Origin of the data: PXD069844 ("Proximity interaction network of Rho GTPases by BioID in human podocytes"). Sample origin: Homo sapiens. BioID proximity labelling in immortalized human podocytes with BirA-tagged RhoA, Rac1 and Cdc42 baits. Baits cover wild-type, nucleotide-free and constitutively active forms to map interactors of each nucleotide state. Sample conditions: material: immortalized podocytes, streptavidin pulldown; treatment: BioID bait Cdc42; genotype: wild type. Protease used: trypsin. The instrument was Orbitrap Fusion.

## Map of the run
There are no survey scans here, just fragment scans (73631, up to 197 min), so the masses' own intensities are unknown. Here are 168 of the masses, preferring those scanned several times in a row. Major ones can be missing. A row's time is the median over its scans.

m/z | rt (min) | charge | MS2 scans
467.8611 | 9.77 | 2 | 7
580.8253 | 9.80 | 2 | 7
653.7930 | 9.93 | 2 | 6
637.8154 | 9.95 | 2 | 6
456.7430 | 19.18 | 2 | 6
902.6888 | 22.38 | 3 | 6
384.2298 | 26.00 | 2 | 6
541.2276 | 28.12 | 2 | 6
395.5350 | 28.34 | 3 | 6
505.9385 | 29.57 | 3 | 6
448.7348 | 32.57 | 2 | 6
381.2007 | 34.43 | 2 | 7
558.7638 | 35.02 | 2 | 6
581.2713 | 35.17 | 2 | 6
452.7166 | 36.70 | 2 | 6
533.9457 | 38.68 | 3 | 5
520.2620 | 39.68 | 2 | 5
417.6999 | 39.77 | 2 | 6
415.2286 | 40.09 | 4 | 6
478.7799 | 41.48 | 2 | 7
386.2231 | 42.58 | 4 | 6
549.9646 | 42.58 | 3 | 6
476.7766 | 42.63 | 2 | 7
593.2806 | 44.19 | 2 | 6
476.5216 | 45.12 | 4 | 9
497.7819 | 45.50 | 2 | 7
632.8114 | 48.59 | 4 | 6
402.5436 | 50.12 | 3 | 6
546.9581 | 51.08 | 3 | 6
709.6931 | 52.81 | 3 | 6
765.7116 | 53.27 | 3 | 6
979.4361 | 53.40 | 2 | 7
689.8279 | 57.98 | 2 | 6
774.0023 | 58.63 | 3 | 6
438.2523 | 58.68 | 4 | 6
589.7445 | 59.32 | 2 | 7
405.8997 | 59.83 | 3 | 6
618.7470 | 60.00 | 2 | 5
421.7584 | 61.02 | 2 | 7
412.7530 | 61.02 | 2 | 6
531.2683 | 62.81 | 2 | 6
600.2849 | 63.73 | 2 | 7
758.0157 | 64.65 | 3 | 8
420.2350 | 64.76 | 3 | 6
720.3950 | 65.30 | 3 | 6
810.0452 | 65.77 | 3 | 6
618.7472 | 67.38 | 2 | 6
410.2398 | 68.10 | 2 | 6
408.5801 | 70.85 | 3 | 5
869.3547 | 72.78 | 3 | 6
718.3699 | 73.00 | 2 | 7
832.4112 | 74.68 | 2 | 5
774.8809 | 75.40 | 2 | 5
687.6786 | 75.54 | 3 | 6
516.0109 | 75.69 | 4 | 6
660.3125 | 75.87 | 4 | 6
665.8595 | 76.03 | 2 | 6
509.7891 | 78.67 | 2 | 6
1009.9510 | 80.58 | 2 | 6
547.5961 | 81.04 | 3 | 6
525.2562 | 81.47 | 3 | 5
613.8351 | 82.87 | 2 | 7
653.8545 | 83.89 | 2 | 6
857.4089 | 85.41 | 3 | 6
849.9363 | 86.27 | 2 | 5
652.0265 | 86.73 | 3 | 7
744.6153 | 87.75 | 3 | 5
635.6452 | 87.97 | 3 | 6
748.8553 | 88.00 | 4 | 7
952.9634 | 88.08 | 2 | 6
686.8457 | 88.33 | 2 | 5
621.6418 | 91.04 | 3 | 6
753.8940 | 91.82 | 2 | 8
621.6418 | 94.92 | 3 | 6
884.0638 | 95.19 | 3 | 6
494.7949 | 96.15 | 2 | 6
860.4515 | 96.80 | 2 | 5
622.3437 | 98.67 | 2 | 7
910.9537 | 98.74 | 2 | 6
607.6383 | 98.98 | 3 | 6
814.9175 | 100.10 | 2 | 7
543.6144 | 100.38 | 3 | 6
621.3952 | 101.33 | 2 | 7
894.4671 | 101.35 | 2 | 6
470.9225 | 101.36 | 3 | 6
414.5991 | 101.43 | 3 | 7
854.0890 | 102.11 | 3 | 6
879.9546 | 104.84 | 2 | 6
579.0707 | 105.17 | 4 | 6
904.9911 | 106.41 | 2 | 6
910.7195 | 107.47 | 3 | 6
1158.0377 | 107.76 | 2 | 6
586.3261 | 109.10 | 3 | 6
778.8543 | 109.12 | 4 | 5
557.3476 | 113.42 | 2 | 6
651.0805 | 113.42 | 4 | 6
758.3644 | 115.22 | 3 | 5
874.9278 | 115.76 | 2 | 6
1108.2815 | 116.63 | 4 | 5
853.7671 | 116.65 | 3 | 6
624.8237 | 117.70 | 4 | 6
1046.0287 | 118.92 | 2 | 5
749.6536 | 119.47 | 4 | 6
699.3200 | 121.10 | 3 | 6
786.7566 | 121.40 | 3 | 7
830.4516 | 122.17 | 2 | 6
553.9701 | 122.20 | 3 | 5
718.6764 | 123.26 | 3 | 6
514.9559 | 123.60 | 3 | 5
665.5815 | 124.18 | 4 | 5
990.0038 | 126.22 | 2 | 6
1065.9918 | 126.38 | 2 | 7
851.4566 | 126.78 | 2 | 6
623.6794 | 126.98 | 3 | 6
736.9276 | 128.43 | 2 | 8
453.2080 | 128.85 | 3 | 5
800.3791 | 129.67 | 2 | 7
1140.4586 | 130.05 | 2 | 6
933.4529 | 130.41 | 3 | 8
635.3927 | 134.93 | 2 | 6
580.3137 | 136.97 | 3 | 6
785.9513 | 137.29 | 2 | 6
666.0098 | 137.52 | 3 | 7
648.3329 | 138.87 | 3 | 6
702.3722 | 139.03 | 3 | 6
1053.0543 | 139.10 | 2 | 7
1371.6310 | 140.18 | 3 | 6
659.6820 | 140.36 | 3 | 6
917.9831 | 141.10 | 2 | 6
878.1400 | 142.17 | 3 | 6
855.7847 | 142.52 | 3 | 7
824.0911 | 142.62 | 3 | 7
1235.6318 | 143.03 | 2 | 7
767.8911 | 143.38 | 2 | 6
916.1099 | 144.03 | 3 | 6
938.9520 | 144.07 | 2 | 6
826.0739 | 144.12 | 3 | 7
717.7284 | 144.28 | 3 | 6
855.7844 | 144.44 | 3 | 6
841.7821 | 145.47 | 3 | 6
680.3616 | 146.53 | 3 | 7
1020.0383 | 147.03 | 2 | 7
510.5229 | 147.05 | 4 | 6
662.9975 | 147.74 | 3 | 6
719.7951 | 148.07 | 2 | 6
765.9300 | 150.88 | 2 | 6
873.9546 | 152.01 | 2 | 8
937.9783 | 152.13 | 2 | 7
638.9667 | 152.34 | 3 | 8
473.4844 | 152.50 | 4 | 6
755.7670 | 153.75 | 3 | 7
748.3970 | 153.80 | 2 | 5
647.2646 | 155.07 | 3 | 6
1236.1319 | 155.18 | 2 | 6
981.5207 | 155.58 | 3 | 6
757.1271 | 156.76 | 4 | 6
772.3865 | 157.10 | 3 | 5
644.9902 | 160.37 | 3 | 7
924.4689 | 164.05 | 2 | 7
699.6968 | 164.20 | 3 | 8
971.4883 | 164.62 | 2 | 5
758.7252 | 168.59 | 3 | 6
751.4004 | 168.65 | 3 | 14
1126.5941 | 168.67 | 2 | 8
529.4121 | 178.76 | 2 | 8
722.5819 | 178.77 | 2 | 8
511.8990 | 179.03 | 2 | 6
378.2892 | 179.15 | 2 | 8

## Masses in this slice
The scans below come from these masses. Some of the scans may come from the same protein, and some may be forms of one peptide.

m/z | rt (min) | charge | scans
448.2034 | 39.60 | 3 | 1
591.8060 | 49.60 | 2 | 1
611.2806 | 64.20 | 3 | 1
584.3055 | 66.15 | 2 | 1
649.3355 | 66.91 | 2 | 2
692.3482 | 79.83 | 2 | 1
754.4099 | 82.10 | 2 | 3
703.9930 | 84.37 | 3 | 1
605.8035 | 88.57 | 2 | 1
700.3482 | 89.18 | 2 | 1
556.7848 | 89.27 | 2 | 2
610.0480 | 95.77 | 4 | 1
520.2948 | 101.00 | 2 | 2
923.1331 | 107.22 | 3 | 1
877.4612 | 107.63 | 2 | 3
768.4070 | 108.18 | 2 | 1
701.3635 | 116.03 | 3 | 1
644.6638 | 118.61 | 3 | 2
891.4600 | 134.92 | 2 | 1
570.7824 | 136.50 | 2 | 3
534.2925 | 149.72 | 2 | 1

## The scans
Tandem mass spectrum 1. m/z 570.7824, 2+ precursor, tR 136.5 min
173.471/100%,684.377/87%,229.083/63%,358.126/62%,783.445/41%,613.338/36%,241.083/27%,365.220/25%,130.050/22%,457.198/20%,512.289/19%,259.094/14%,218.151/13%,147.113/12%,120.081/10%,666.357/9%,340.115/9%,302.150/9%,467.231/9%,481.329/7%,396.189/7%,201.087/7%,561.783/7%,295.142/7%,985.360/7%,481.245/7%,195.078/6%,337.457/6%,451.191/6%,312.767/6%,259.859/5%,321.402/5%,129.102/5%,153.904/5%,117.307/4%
Assigned peaks:
  147.113 y1
  218.151 y2
  365.220 y3
  512.289 y4
  613.338 y5
  684.377 y6
  783.445 y7
  229.083 b2
  358.126 b3
  457.198 b4
  129.102 y1-18
  340.115 b3-18
  201.087 a2
  561.783 p-18^2
  241.083 internal-EE-18
  259.094 internal-EE
  467.231 internal-ATFF
  120.081 Imm-F
Peptide: (+27.99)-AEEVATFFAK
Estimated confidence: highly likely
Source protein: DNA topoisomerase 1 (TOP1, P11387)

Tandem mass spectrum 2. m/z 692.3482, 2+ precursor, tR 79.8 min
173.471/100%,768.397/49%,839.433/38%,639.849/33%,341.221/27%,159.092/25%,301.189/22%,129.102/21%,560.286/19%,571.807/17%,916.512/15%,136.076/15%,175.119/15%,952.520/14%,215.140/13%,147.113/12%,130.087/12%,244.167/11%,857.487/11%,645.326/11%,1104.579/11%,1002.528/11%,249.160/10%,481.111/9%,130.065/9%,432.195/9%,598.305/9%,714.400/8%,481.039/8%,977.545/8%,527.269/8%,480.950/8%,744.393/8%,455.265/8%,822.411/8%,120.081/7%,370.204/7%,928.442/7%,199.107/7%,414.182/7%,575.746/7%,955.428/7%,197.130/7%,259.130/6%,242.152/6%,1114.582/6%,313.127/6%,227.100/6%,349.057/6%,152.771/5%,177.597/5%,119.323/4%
Assigned peaks:
  147.113 y1
  244.167 y2
  341.221 y3
  455.265 y4
  768.397 y7
  839.433 y8
  952.520 y9
  432.195 b4
  129.102 y1-18
  130.087 y1-17
  822.411 y8-17
  313.127 b3-18
  414.182 b4-18
  527.269 b5-18
  598.305 b6-18
  159.092 Imm-W
Peptide: GSWTLAPTDNPPK
Estimated confidence: almost certain
Source protein: Docking protein 1 (DOK1, Q99704)

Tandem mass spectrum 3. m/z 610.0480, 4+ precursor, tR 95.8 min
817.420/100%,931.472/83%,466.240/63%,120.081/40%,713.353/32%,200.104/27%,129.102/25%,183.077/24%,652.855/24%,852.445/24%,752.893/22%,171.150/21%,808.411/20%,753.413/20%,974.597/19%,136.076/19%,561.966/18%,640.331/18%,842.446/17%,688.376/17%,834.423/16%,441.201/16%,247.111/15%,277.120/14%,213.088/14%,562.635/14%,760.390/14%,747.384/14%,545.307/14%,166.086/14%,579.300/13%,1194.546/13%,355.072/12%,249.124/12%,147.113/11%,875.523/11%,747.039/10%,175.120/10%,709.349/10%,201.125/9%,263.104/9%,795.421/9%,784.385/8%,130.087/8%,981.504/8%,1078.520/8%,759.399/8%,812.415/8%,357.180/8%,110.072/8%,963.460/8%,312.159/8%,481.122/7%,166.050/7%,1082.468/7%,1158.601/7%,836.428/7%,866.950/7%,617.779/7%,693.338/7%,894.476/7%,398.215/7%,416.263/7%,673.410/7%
Assigned peaks:
  175.120 y1
  416.263 y4
  545.307 y5
  673.410 y6
  834.423 y7
  931.472 y8
  466.240 y8^2
  842.446 y15^2
  561.966 y15^3
  200.104 b2
  183.077 b2-17
  640.331 internal-PAKDDL
  120.081 Imm-F
  136.076 Imm-Y
Peptide: AQFEYDPAKDDLIPC(+58.01)KEAGIR
Estimated confidence: highly likely
Source protein: Peripheral plasma membrane protein CASK (CASK, O14936)

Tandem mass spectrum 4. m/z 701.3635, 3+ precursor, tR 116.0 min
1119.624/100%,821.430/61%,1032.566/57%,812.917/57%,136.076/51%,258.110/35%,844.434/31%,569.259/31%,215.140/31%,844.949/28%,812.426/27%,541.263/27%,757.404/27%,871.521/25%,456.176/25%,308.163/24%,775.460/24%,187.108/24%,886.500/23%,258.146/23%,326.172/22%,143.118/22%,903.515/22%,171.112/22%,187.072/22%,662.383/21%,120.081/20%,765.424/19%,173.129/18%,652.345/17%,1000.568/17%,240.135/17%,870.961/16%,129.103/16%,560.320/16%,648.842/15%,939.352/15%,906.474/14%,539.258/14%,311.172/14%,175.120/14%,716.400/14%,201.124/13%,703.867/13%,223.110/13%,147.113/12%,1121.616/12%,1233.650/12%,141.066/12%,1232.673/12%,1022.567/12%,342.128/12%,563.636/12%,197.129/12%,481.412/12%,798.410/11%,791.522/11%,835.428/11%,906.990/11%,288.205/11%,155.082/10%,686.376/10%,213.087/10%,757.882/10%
Assigned peaks:
  175.120 y1
  539.258 y4
  652.345 y5
  765.424 y6
  1022.567 y8
  1119.624 y9
  560.320 y9^2
  844.434 y14^2
  835.428 y14-18^2
  870.961 y15-18^2
  326.172 b3-18
  215.140 a2
  342.128 internal-PDE
  456.176 internal-PDEN
  569.259 internal-PDENI
  136.076 Imm-Y
Peptide: ELTAPDENIPAK(+58.01)ILSYNR
Estimated confidence: about even
Source protein: DNA topoisomerase 1 (TOP1, P11387), if the peptide is right

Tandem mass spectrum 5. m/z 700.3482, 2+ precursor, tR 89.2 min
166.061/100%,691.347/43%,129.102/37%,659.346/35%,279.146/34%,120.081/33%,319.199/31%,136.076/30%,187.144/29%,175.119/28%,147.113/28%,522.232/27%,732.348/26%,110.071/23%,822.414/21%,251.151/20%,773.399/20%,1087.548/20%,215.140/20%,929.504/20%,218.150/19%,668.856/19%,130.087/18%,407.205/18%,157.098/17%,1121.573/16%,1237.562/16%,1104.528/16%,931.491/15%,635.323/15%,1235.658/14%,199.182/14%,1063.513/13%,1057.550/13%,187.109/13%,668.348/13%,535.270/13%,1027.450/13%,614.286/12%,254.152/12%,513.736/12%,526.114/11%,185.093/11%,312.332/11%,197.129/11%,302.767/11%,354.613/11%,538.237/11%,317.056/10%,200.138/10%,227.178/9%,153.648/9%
Assigned peaks:
  147.113 y1
  218.150 y2
  319.199 y3
  166.061 b1
  279.146 b2
  407.205 b3
  522.232 b4
  635.323 b5
  129.102 y1-18
  130.087 y1-17
  929.504 y9-64
  1057.550 y10-64
  1104.528 y10-17
  251.151 a2
  668.348 p-64^2
  691.347 p-18^2
  110.071 Imm-H
  668.856 p-64^2 13C
Peptide: (+27.99)-HLQDLM(+15.99)EGLTAK
Estimated confidence: highly likely
Source protein: DNA topoisomerase 1 (TOP1, P11387)

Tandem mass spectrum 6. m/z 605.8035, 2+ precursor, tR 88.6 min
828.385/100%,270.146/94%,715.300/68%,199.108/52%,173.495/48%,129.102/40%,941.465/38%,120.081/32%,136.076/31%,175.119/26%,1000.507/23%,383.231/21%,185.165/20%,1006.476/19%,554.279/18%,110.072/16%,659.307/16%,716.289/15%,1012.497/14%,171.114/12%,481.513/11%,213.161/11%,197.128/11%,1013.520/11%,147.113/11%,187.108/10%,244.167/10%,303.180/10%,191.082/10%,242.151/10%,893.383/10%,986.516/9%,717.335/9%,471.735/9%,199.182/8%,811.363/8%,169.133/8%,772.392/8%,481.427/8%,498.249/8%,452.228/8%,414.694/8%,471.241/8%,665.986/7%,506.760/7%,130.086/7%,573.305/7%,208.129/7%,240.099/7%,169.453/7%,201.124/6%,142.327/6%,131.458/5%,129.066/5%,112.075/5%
Assigned peaks:
  175.119 y1
  303.180 y2
  554.279 y4
  715.300 y5
  828.385 y6
  414.694 y6^2
  941.465 y7
  471.241 y7^2
  1012.497 y8
  506.760 y8^2
  199.108 b2
  270.146 b3
  383.231 b4
  811.363 y6-17
  498.249 y8-17^2
  171.114 a2
  242.151 a3
  110.072 Imm-H
Peptide: (+27.99)-AVAILC(+58.01)NHQR
Estimated confidence: highly likely
Source protein: DNA topoisomerase 1 (TOP1, P11387)

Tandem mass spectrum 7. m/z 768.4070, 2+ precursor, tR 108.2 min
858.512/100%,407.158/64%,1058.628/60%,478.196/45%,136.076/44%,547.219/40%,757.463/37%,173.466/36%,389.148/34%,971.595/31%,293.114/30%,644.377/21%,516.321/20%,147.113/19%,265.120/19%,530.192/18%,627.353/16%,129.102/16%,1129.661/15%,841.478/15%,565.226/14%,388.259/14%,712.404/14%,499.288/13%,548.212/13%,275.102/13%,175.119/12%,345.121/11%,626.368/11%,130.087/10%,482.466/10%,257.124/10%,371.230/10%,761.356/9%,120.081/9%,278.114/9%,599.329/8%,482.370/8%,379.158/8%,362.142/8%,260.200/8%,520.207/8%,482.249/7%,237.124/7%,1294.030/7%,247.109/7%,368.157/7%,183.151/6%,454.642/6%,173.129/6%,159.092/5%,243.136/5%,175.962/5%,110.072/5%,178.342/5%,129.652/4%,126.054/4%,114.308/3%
Assigned peaks:
  147.113 y1
  260.200 y2
  388.259 y3
  516.321 y4
  644.377 y5
  757.463 y6
  858.512 y7
  971.595 y8
  1058.628 y9
  1129.661 y10
  293.114 b2
  407.158 b3
  478.196 b4
  565.226 b5
  129.102 y1-18
  130.087 y1-17
  371.230 y3-17
  499.288 y4-17
  627.353 y5-17
  841.478 y7-17
  275.102 b2-18
  389.148 b3-18
  547.219 b5-18
  761.356 b7-18
  265.120 a2
  379.158 a3
  257.124 internal-QQ
  278.114 internal-YN
  136.076 Imm-Y
Peptide: (+27.99)-TYNASITLQQQLK
Estimated confidence: highly likely
Source protein: DNA topoisomerase 1 (TOP1, P11387)

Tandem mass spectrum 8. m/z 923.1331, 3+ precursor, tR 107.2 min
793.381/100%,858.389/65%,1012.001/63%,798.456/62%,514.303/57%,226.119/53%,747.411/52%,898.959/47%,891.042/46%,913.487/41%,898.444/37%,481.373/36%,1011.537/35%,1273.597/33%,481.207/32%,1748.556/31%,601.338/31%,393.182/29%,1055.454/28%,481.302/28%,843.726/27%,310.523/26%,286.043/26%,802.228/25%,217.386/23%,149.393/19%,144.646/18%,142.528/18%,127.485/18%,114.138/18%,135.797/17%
Assigned peaks:
  514.303 y4
  798.456 y7
  913.487 y8
  1273.597 y12
  793.381 y15^2
  898.444 y17^2
  747.411 b6
  393.182 internal-QYT
Peptide: IQYTQIPQPLPSQSSGEN(+0.98)GVQPLER
Estimated confidence: highly likely
Source protein: Rho GTPase-activating protein 31 (ARHGAP31, Q2M1Z3)

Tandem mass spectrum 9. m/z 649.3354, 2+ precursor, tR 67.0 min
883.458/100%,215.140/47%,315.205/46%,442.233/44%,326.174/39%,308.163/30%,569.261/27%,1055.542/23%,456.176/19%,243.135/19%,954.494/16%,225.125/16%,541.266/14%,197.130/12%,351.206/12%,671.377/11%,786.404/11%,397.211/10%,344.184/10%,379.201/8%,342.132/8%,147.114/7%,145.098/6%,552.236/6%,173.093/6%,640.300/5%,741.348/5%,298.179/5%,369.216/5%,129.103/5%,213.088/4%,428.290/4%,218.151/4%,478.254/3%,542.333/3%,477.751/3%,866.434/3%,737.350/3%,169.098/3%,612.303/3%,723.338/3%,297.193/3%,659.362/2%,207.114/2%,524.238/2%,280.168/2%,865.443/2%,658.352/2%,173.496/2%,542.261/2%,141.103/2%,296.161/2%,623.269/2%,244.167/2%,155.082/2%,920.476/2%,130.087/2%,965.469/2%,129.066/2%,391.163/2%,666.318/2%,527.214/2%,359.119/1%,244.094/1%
Assigned peaks:
  147.114 y1
  218.151 y2
  315.205 y3
  428.290 y4
  542.333 y5
  671.377 y6
  786.404 y7
  883.458 y8
  442.233 y8^2
  954.494 y9
  477.751 y9^2
  1055.542 y10
  243.135 b2
  344.184 b3
  129.103 y1-18
  130.087 y1-17
  297.193 y3-18
  298.179 y3-17
  865.443 y8-18
  866.434 y8-17
  225.125 b2-18
  326.174 b3-18
  397.211 b4-18
  965.469 b9-18
  215.140 a2
  141.103 internal-AP-28
  145.098 internal-TA-28
  155.082 internal-TA-18
  169.098 internal-AP
  173.093 internal-TA
  213.088 internal-PD
  244.094 internal-EN
  342.132 internal-PDE
  456.176 internal-PDEN
  569.261 internal-PDENI
  666.318 internal-PDENIP
  478.254 y9^2 13C
Peptide: ELTAPDENIPAK
Estimated confidence: almost certain
Source protein: DNA topoisomerase 1 (TOP1, P11387)

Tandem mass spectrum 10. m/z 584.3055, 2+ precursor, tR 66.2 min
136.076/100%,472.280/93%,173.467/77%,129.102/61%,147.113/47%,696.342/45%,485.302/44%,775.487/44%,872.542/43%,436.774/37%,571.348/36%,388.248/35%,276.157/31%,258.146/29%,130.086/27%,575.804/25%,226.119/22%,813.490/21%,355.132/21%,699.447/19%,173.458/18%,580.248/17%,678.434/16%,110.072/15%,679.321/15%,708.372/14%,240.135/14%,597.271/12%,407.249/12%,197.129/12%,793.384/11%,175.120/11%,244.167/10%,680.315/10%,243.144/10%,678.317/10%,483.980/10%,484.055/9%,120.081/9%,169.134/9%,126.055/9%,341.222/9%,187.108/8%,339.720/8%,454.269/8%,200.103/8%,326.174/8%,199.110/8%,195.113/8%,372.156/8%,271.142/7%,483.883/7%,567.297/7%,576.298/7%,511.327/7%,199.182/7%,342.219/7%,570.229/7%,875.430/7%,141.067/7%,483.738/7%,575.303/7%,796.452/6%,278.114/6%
Assigned peaks:
  147.113 y1
  276.157 y2
  472.280 y4
  571.348 y5
  699.447 y6
  813.490 y7
  407.249 y7^2
  355.132 b2
  597.271 b4
  696.342 b5
  793.384 b6
  129.102 y1-18
  130.086 y1-17
  258.146 y2-18
  454.269 y4-18
  341.222 y6-18^2
  796.452 y7-17
  580.248 b4-17
  678.317 b5-18
  679.321 b5-17
  875.430 b7-17
  575.303 p-18^2
  575.804 p-17^2
  169.134 internal-VP-28
  197.129 internal-VP
  278.114 internal-YN
  326.174 internal-PVE
  136.076 Imm-Y
Peptide: (+27.99)-YYNKVPVEK
Estimated confidence: highly likely
Source protein: DNA topoisomerase 1 (TOP1, P11387)

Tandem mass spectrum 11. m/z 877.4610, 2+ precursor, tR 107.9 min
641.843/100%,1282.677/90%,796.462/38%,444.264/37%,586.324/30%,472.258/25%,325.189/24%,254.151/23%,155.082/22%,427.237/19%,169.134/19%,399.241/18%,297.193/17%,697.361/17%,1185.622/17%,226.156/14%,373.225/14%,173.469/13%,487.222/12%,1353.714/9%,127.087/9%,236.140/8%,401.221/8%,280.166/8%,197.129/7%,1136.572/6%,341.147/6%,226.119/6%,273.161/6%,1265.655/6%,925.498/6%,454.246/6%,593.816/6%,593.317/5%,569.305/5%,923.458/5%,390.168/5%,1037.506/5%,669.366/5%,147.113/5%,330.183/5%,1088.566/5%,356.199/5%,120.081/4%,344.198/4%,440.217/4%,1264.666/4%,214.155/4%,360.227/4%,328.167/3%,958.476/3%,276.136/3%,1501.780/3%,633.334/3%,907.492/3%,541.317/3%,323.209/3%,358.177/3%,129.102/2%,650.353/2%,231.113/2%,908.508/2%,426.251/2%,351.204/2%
Assigned peaks:
  147.113 y1
  360.227 y3
  586.324 y5
  796.462 y7
  925.498 y8
  1088.566 y9
  1185.622 y10
  593.317 y10^2
  1282.677 y11
  641.843 y11^2
  1353.714 y12
  155.082 b2
  254.151 b3
  401.221 b4
  472.258 b5
  569.305 b6
  958.476 b9
  1265.655 b12
  129.102 y1-18
  907.492 y8-18
  1264.666 y11-18
  633.334 y11-17^2
  236.140 b3-18
  454.246 b5-18
  1037.506 b10-18
  127.087 a2
  226.156 a3
  373.225 a4
  444.264 a5
  541.317 a6
  169.134 internal-PV-28
  197.129 internal-PV
  341.147 internal-PEN
  344.198 internal-PVF
  358.177 internal-PPY
  390.168 internal-PYE
  440.217 internal-PENV
  487.222 internal-PPYE
  650.353 internal-PLPENV
  697.361 internal-PPYEPL
  120.081 Imm-F
  593.816 y10^2 13C
Peptide: GPVFAPPYEPLPENVK
Estimated confidence: almost certain
Source protein: DNA topoisomerase 1 (TOP1, P11387)

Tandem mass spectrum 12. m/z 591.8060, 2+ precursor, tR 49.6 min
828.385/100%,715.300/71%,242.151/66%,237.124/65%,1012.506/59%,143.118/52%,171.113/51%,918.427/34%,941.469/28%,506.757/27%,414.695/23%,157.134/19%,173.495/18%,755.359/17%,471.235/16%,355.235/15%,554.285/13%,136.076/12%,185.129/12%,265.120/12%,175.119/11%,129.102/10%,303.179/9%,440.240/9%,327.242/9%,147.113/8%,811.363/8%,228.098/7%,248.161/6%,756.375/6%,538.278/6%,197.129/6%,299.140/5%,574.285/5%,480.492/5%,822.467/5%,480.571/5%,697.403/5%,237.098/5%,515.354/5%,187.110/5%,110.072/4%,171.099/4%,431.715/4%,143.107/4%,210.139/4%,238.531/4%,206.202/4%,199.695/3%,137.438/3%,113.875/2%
Relative to scan 6, the neutral mass is about 27.99 Da lighter. The peaks in common include that scan's y4, y5, y6, y6^2, y7, y7^2, y8 and y8^2. Shifted by that mass: scan 6's b2 to 171.113, b3 to 242.151, b4 to 355.235.
Assigned peaks:
  175.119 y1
  303.179 y2
  440.240 y3
  554.285 y4
  715.300 y5
  828.385 y6
  414.695 y6^2
  941.469 y7
  471.235 y7^2
  1012.506 y8
  506.757 y8^2
  171.113 b2
  242.151 b3
  355.235 b4
  811.363 y6-17
  431.715 b8-18^2
  143.118 a2
  327.242 a4
  157.134 internal-AI-28
  185.129 internal-AI
  110.072 Imm-H
Peptide: AVAILC(+58.01)NHQR
Estimated confidence: almost certain
Source protein: DNA topoisomerase 1 (TOP1, P11387)

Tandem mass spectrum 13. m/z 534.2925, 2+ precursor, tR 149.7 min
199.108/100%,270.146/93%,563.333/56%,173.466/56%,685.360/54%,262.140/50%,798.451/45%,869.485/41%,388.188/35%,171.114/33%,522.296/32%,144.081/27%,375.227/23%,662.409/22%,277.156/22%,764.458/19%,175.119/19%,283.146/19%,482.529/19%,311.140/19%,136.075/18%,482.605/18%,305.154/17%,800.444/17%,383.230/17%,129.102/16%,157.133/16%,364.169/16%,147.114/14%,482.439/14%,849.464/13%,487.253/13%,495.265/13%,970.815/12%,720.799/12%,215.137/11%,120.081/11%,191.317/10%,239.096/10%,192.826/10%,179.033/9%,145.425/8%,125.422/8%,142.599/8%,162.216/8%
Assigned peaks:
  147.114 y1
  262.140 y2
  375.227 y3
  522.296 y4
  685.360 y5
  798.451 y6
  869.485 y7
  199.108 b2
  270.146 b3
  383.230 b4
  129.102 y1-18
  171.114 a2
  277.156 internal-LY
  283.146 internal-YF-28
  311.140 internal-YF
  495.265 internal-ALYF
  120.081 Imm-F
  136.075 Imm-Y
Peptide: (+27.99)-AVALYFIDK
Estimated confidence: highly likely
Source protein: DNA topoisomerase 1 (TOP1, P11387) (or a close relative)

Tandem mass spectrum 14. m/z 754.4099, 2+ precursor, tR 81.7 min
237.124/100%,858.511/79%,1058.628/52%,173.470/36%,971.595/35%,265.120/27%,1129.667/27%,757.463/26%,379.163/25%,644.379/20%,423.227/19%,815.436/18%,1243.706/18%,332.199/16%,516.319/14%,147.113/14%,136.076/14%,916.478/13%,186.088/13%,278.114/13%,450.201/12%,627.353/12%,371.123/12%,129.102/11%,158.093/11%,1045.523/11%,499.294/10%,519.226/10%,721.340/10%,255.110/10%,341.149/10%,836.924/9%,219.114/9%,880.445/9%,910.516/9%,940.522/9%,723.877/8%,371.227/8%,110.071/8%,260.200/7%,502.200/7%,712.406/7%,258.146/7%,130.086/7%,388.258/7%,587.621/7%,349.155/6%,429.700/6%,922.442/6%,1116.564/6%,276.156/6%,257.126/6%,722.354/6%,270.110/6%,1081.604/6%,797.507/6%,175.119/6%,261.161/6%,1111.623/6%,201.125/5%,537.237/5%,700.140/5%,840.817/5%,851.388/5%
Relative to scan 7, this peptide measures about 27.99 Da lighter. Recurring here: that scan's y3, y4, y5, y6, y7, y8, y9 and y10. Shifted by that mass: scan 7's b2 to 265.120, b3 to 379.163, b4 to 450.201, b5 to 537.237.
Assigned peaks:
  147.113 y1
  260.200 y2
  388.258 y3
  516.319 y4
  644.379 y5
  757.463 y6
  858.511 y7
  971.595 y8
  1058.628 y9
  1129.667 y10
  1243.706 y11
  265.120 b2
  379.163 b3
  450.201 b4
  537.237 b5
  129.102 y1-18
  130.086 y1-17
  371.227 y3-17
  499.294 y4-17
  627.353 y5-17
  519.226 b5-18
  237.124 a2
  158.093 internal-NA-28
  186.088 internal-NA
  201.125 internal-SI
  257.126 internal-QQ
  278.114 internal-YN
  349.155 internal-YNA
  136.076 Imm-Y
Peptide: TYNASITLQQQLK
Estimated confidence: almost certain
Source protein: DNA topoisomerase 1 (TOP1, P11387)

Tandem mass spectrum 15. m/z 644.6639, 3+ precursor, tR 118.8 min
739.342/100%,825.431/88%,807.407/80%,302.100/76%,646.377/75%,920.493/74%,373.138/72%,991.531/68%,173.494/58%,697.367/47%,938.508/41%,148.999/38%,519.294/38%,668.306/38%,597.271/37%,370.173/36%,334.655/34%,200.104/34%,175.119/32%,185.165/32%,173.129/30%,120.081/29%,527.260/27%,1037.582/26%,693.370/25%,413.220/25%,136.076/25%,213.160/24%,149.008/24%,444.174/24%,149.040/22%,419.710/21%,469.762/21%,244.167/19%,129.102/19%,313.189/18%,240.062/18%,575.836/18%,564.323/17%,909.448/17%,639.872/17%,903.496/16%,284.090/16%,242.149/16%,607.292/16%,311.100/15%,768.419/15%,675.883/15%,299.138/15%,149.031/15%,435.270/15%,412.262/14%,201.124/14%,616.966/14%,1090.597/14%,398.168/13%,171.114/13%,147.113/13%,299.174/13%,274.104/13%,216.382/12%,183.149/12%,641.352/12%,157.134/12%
Assigned peaks: -
Peptide: no confident match

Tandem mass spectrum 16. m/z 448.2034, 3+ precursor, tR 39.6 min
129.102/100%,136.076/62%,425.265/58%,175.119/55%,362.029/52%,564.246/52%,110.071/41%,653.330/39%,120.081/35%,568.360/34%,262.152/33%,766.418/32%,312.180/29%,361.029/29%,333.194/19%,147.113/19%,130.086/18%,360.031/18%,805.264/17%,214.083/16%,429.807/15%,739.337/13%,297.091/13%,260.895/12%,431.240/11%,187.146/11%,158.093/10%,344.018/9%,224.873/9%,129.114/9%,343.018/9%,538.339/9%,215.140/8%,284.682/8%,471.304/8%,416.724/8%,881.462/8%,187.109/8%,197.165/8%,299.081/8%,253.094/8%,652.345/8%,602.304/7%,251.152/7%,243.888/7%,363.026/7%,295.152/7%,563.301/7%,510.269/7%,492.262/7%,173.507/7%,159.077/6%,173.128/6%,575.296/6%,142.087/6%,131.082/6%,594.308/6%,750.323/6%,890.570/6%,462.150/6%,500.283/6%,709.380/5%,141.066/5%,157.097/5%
Assigned peaks:
  175.119 y1
  312.180 y2
  425.265 y3
  538.339 y4
  881.462 y7
  462.150 b3
  805.264 b6
  158.093 y1-17
  295.152 y2-17
  297.091 a2
  110.071 Imm-H
  129.114 Imm-R
  136.076 Imm-Y
Peptide: YC(+58.01)HDNNIIHR
Estimated confidence: almost certain
Source protein: Peripheral plasma membrane protein CASK (CASK, O14936)

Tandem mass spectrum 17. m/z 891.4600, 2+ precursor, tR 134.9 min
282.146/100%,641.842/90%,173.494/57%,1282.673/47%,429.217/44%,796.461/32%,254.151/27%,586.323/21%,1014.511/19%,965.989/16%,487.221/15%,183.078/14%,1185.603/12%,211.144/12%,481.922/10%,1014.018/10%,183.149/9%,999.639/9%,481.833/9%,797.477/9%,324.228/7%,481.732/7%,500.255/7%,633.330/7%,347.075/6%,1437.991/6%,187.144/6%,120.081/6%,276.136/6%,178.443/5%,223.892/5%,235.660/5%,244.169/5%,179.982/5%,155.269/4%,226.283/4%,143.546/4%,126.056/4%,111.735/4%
Assigned peaks:
  586.323 y5
  796.461 y7
  1282.673 y11
  641.842 y11^2
  183.078 b2
  282.146 b3
  429.217 b4
  500.255 b5
  633.330 y11-17^2
  254.151 a3
  183.149 internal-PL-28
  211.144 internal-PL
  487.221 internal-PPYE
  120.081 Imm-F
Peptide: (+27.99)-GPVFAPPYEPLPENVK
Estimated confidence: about even
Source protein: DNA topoisomerase 1 (TOP1, P11387), if the peptide is right

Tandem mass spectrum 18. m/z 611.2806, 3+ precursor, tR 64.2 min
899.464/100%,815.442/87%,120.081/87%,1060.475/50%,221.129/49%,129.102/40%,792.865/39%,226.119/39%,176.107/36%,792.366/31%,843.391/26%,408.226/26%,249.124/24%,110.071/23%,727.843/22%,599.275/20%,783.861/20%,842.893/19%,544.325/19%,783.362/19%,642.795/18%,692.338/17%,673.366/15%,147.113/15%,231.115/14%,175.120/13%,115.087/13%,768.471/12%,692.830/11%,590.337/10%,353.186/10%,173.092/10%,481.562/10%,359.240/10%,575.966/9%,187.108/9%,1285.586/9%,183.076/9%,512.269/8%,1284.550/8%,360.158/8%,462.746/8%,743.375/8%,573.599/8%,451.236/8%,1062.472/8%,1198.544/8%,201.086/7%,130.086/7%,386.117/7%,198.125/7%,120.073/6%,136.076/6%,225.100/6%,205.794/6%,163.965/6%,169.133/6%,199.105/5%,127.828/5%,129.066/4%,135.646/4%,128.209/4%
Assigned peaks:
  175.120 y1
  359.240 y3
  544.325 y5
  673.366 y6
  899.464 y8
  1060.475 y9
  599.275 y10^2
  642.795 y11^2
  727.843 y13^2
  792.366 y14^2
  842.893 y15^2
  249.124 b2
  783.362 y14-18^2
  783.861 y14-17^2
  231.115 b2-18
  360.158 b3-18
  221.129 a2
  187.108 internal-VS
  225.100 internal-SH
  386.117 internal-SHC(+58.01)
  110.071 Imm-H
  120.081 Imm-F
  792.865 y14^2 13C
  843.391 y15^2 13C
Peptide: FTEAVSHC(+58.01)PEEGQLAR
Estimated confidence: almost certain
Source protein: Rho GTPase-activating protein 31 (ARHGAP31, Q2M1Z3)

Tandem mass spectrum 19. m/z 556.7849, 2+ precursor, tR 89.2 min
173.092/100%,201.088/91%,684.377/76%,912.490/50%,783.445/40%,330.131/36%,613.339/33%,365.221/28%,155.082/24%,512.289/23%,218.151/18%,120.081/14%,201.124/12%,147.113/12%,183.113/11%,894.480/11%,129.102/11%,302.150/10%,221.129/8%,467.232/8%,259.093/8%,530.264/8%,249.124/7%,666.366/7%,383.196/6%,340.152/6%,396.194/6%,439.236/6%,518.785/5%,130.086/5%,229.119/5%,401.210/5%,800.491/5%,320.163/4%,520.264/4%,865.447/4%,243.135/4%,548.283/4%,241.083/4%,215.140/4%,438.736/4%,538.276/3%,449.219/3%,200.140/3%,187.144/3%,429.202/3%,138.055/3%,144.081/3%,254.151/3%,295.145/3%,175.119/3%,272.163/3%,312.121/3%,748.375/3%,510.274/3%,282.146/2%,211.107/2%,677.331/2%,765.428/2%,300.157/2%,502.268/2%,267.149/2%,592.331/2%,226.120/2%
Against scan 1, this peptide measures about 28.00 Da lighter. The peaks in common include scan 1's y1, y2, y3, y4, y5, y6 and y7. Moved by the same mass: scan 1's b2 to 201.088, b3 to 330.131, b4 to 429.202.
Assigned peaks:
  147.113 y1
  218.151 y2
  365.221 y3
  512.289 y4
  613.339 y5
  684.377 y6
  783.445 y7
  912.490 y8
  201.088 b2
  330.131 b3
  429.202 b4
  129.102 y1-18
  130.086 y1-17
  200.140 y2-18
  201.124 y2-17
  666.366 y6-18
  765.428 y7-18
  894.480 y8-18
  312.121 b3-18
  173.092 a2
  211.107 internal-EV-18
  221.129 internal-TF-28
  229.119 internal-EV
  241.083 internal-EE-18
  249.124 internal-TF
  254.151 internal-VAT-18
  259.093 internal-EE
  267.149 internal-FF-28
  272.163 internal-VAT
  282.146 internal-EVA-18
  295.145 internal-FF
  300.157 internal-EVA
  302.150 internal-ATF-18
  320.163 internal-ATF
  396.194 internal-TFF
  467.232 internal-ATFF
  120.081 Imm-F
Peptide: AEEVATFFAK
Estimated confidence: almost certain
Source protein: DNA topoisomerase 1 (TOP1, P11387)

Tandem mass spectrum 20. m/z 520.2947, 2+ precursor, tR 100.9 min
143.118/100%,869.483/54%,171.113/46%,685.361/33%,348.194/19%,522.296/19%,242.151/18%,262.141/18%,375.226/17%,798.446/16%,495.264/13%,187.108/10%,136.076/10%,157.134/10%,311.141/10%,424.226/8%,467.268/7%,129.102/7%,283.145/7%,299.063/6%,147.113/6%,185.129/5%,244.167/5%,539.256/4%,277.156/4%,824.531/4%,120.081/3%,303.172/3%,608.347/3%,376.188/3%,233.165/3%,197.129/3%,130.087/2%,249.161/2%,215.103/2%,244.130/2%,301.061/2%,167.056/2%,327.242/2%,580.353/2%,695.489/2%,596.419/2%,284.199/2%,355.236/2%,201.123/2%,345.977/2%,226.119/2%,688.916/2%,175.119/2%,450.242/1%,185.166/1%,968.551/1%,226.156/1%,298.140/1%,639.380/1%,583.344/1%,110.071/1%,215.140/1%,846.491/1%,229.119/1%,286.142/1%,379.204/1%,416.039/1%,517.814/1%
Against scan 13, the neutral mass is about 28.00 Da lighter. The peaks in common include scan 13's y1, y2, y3, y4, y5, y6 and y7. Moved by the same mass: scan 13's b2 to 171.113, b3 to 242.151, b4 to 355.236.
Assigned peaks:
  147.113 y1
  262.141 y2
  375.226 y3
  522.296 y4
  685.361 y5
  798.446 y6
  869.483 y7
  968.551 y8
  171.113 b2
  242.151 b3
  355.236 b4
  129.102 y1-18
  130.087 y1-17
  244.130 y2-18
  143.118 a2
  327.242 a4
  157.134 internal-AL-28
  185.129 internal-AL
  201.123 internal-ID-28
  229.119 internal-ID
  249.161 internal-LY-28
  277.156 internal-LY
  283.145 internal-YF-28
  284.199 internal-VAL
  311.141 internal-YF
  348.194 internal-ALY
  376.188 internal-FID
  424.226 internal-LYF
  495.264 internal-ALYF
  539.256 internal-YFID
  120.081 Imm-F
  136.076 Imm-Y
Peptide: AVALYFIDK
Estimated confidence: almost certain
Source protein: DNA topoisomerase 1 (TOP1, P11387) (or a close relative)

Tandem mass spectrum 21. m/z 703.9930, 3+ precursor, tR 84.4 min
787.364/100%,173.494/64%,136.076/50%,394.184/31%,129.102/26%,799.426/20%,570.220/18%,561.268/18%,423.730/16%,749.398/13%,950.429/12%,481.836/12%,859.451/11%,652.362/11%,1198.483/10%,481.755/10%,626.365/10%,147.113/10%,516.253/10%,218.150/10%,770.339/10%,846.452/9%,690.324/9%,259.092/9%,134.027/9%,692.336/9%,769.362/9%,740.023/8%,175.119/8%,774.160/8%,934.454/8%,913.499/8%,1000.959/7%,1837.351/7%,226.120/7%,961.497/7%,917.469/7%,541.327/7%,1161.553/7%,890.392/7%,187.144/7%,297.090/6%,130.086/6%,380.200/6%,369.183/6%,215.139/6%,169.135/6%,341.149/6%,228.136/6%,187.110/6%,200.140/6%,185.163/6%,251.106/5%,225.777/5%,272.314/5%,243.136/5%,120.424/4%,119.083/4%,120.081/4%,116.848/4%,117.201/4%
Assigned peaks:
  147.113 y1
  218.150 y2
  561.268 y5
  787.364 y7
  394.184 y7^2
  950.429 y8
  1198.483 y10
  200.140 b2
  799.426 b7
  129.102 y1-18
  130.086 y1-17
  769.362 y7-18
  770.339 y7-17
  652.362 b6-18
  215.139 internal-LE-28
  243.136 internal-LE
  259.092 internal-EE
  341.149 internal-PEN
  570.220 internal-PENND
  136.076 Imm-Y
Peptide: AKEVLEEISC(+58.01)YPENNDAK
Estimated confidence: almost certain
Source protein: Peripheral plasma membrane protein CASK (CASK, O14936)

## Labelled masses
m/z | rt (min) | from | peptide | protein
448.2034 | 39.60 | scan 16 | YC(+58.01)HDNNIIHR | CASK
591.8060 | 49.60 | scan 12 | AVAILC(+58.01)NHQR | TOP1
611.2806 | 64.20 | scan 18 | FTEAVSHC(+58.01)PEEGQLAR | ARHGAP31
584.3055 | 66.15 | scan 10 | (+27.99)-YYNKVPVEK | TOP1
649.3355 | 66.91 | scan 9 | ELTAPDENIPAK | TOP1
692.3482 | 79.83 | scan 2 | GSWTLAPTDNPPK | DOK1
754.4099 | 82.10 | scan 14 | TYNASITLQQQLK | TOP1
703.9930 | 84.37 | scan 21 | AKEVLEEISC(+58.01)YPENNDAK | CASK
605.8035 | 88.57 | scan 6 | (+27.99)-AVAILC(+58.01)NHQR | TOP1
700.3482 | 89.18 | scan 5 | (+27.99)-HLQDLM(+15.99)EGLTAK | TOP1
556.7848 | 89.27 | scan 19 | AEEVATFFAK | TOP1
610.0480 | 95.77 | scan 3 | AQFEYDPAKDDLIPC(+58.01)KEAGIR | CASK
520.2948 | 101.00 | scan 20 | AVALYFIDK | TOP1 (or a close relative)
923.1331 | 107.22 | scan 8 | IQYTQIPQPLPSQSSGEN(+0.98)GVQPLER | ARHGAP31
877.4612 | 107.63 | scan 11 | GPVFAPPYEPLPENVK | TOP1
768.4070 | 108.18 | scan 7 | (+27.99)-TYNASITLQQQLK | TOP1
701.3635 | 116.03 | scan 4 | ELTAPDENIPAK(+58.01)ILSYNR (only a guess) | TOP1, if the peptide is right
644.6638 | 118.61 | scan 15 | no label | -
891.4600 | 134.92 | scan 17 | (+27.99)-GPVFAPPYEPLPENVK (only a guess) | TOP1, if the peptide is right
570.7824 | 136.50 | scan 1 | (+27.99)-AEEVATFFAK | TOP1
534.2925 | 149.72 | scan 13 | (+27.99)-AVALYFIDK | TOP1 (or a close relative)

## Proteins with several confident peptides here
- Scans 1, 5, 6, 7, 9, 10, 11, 12, 13, 14, 19 and 20: 8 peptides of DNA topoisomerase 1 (TOP1, P11387). These scans cover residues 224-239, 253-262, 476-484, 537-545, 576-587, 591-615 and 625-634 of its 765 residues. 1 of the peptides could also come from a close relative. Scans 4 and 17 may belong here too.
- Scans 3, 16 and 21: 3 peptides of Peripheral plasma membrane protein CASK (CASK, O14936). These scans cover residues 131-140, 409-426 and 619-639 of its 926 residues.
- Scans 8 and 18: 2 peptides of Rho GTPase-activating protein 31 (ARHGAP31, Q2M1Z3). These scans cover residues 115-130 and 1207-1231 of its 1444 residues.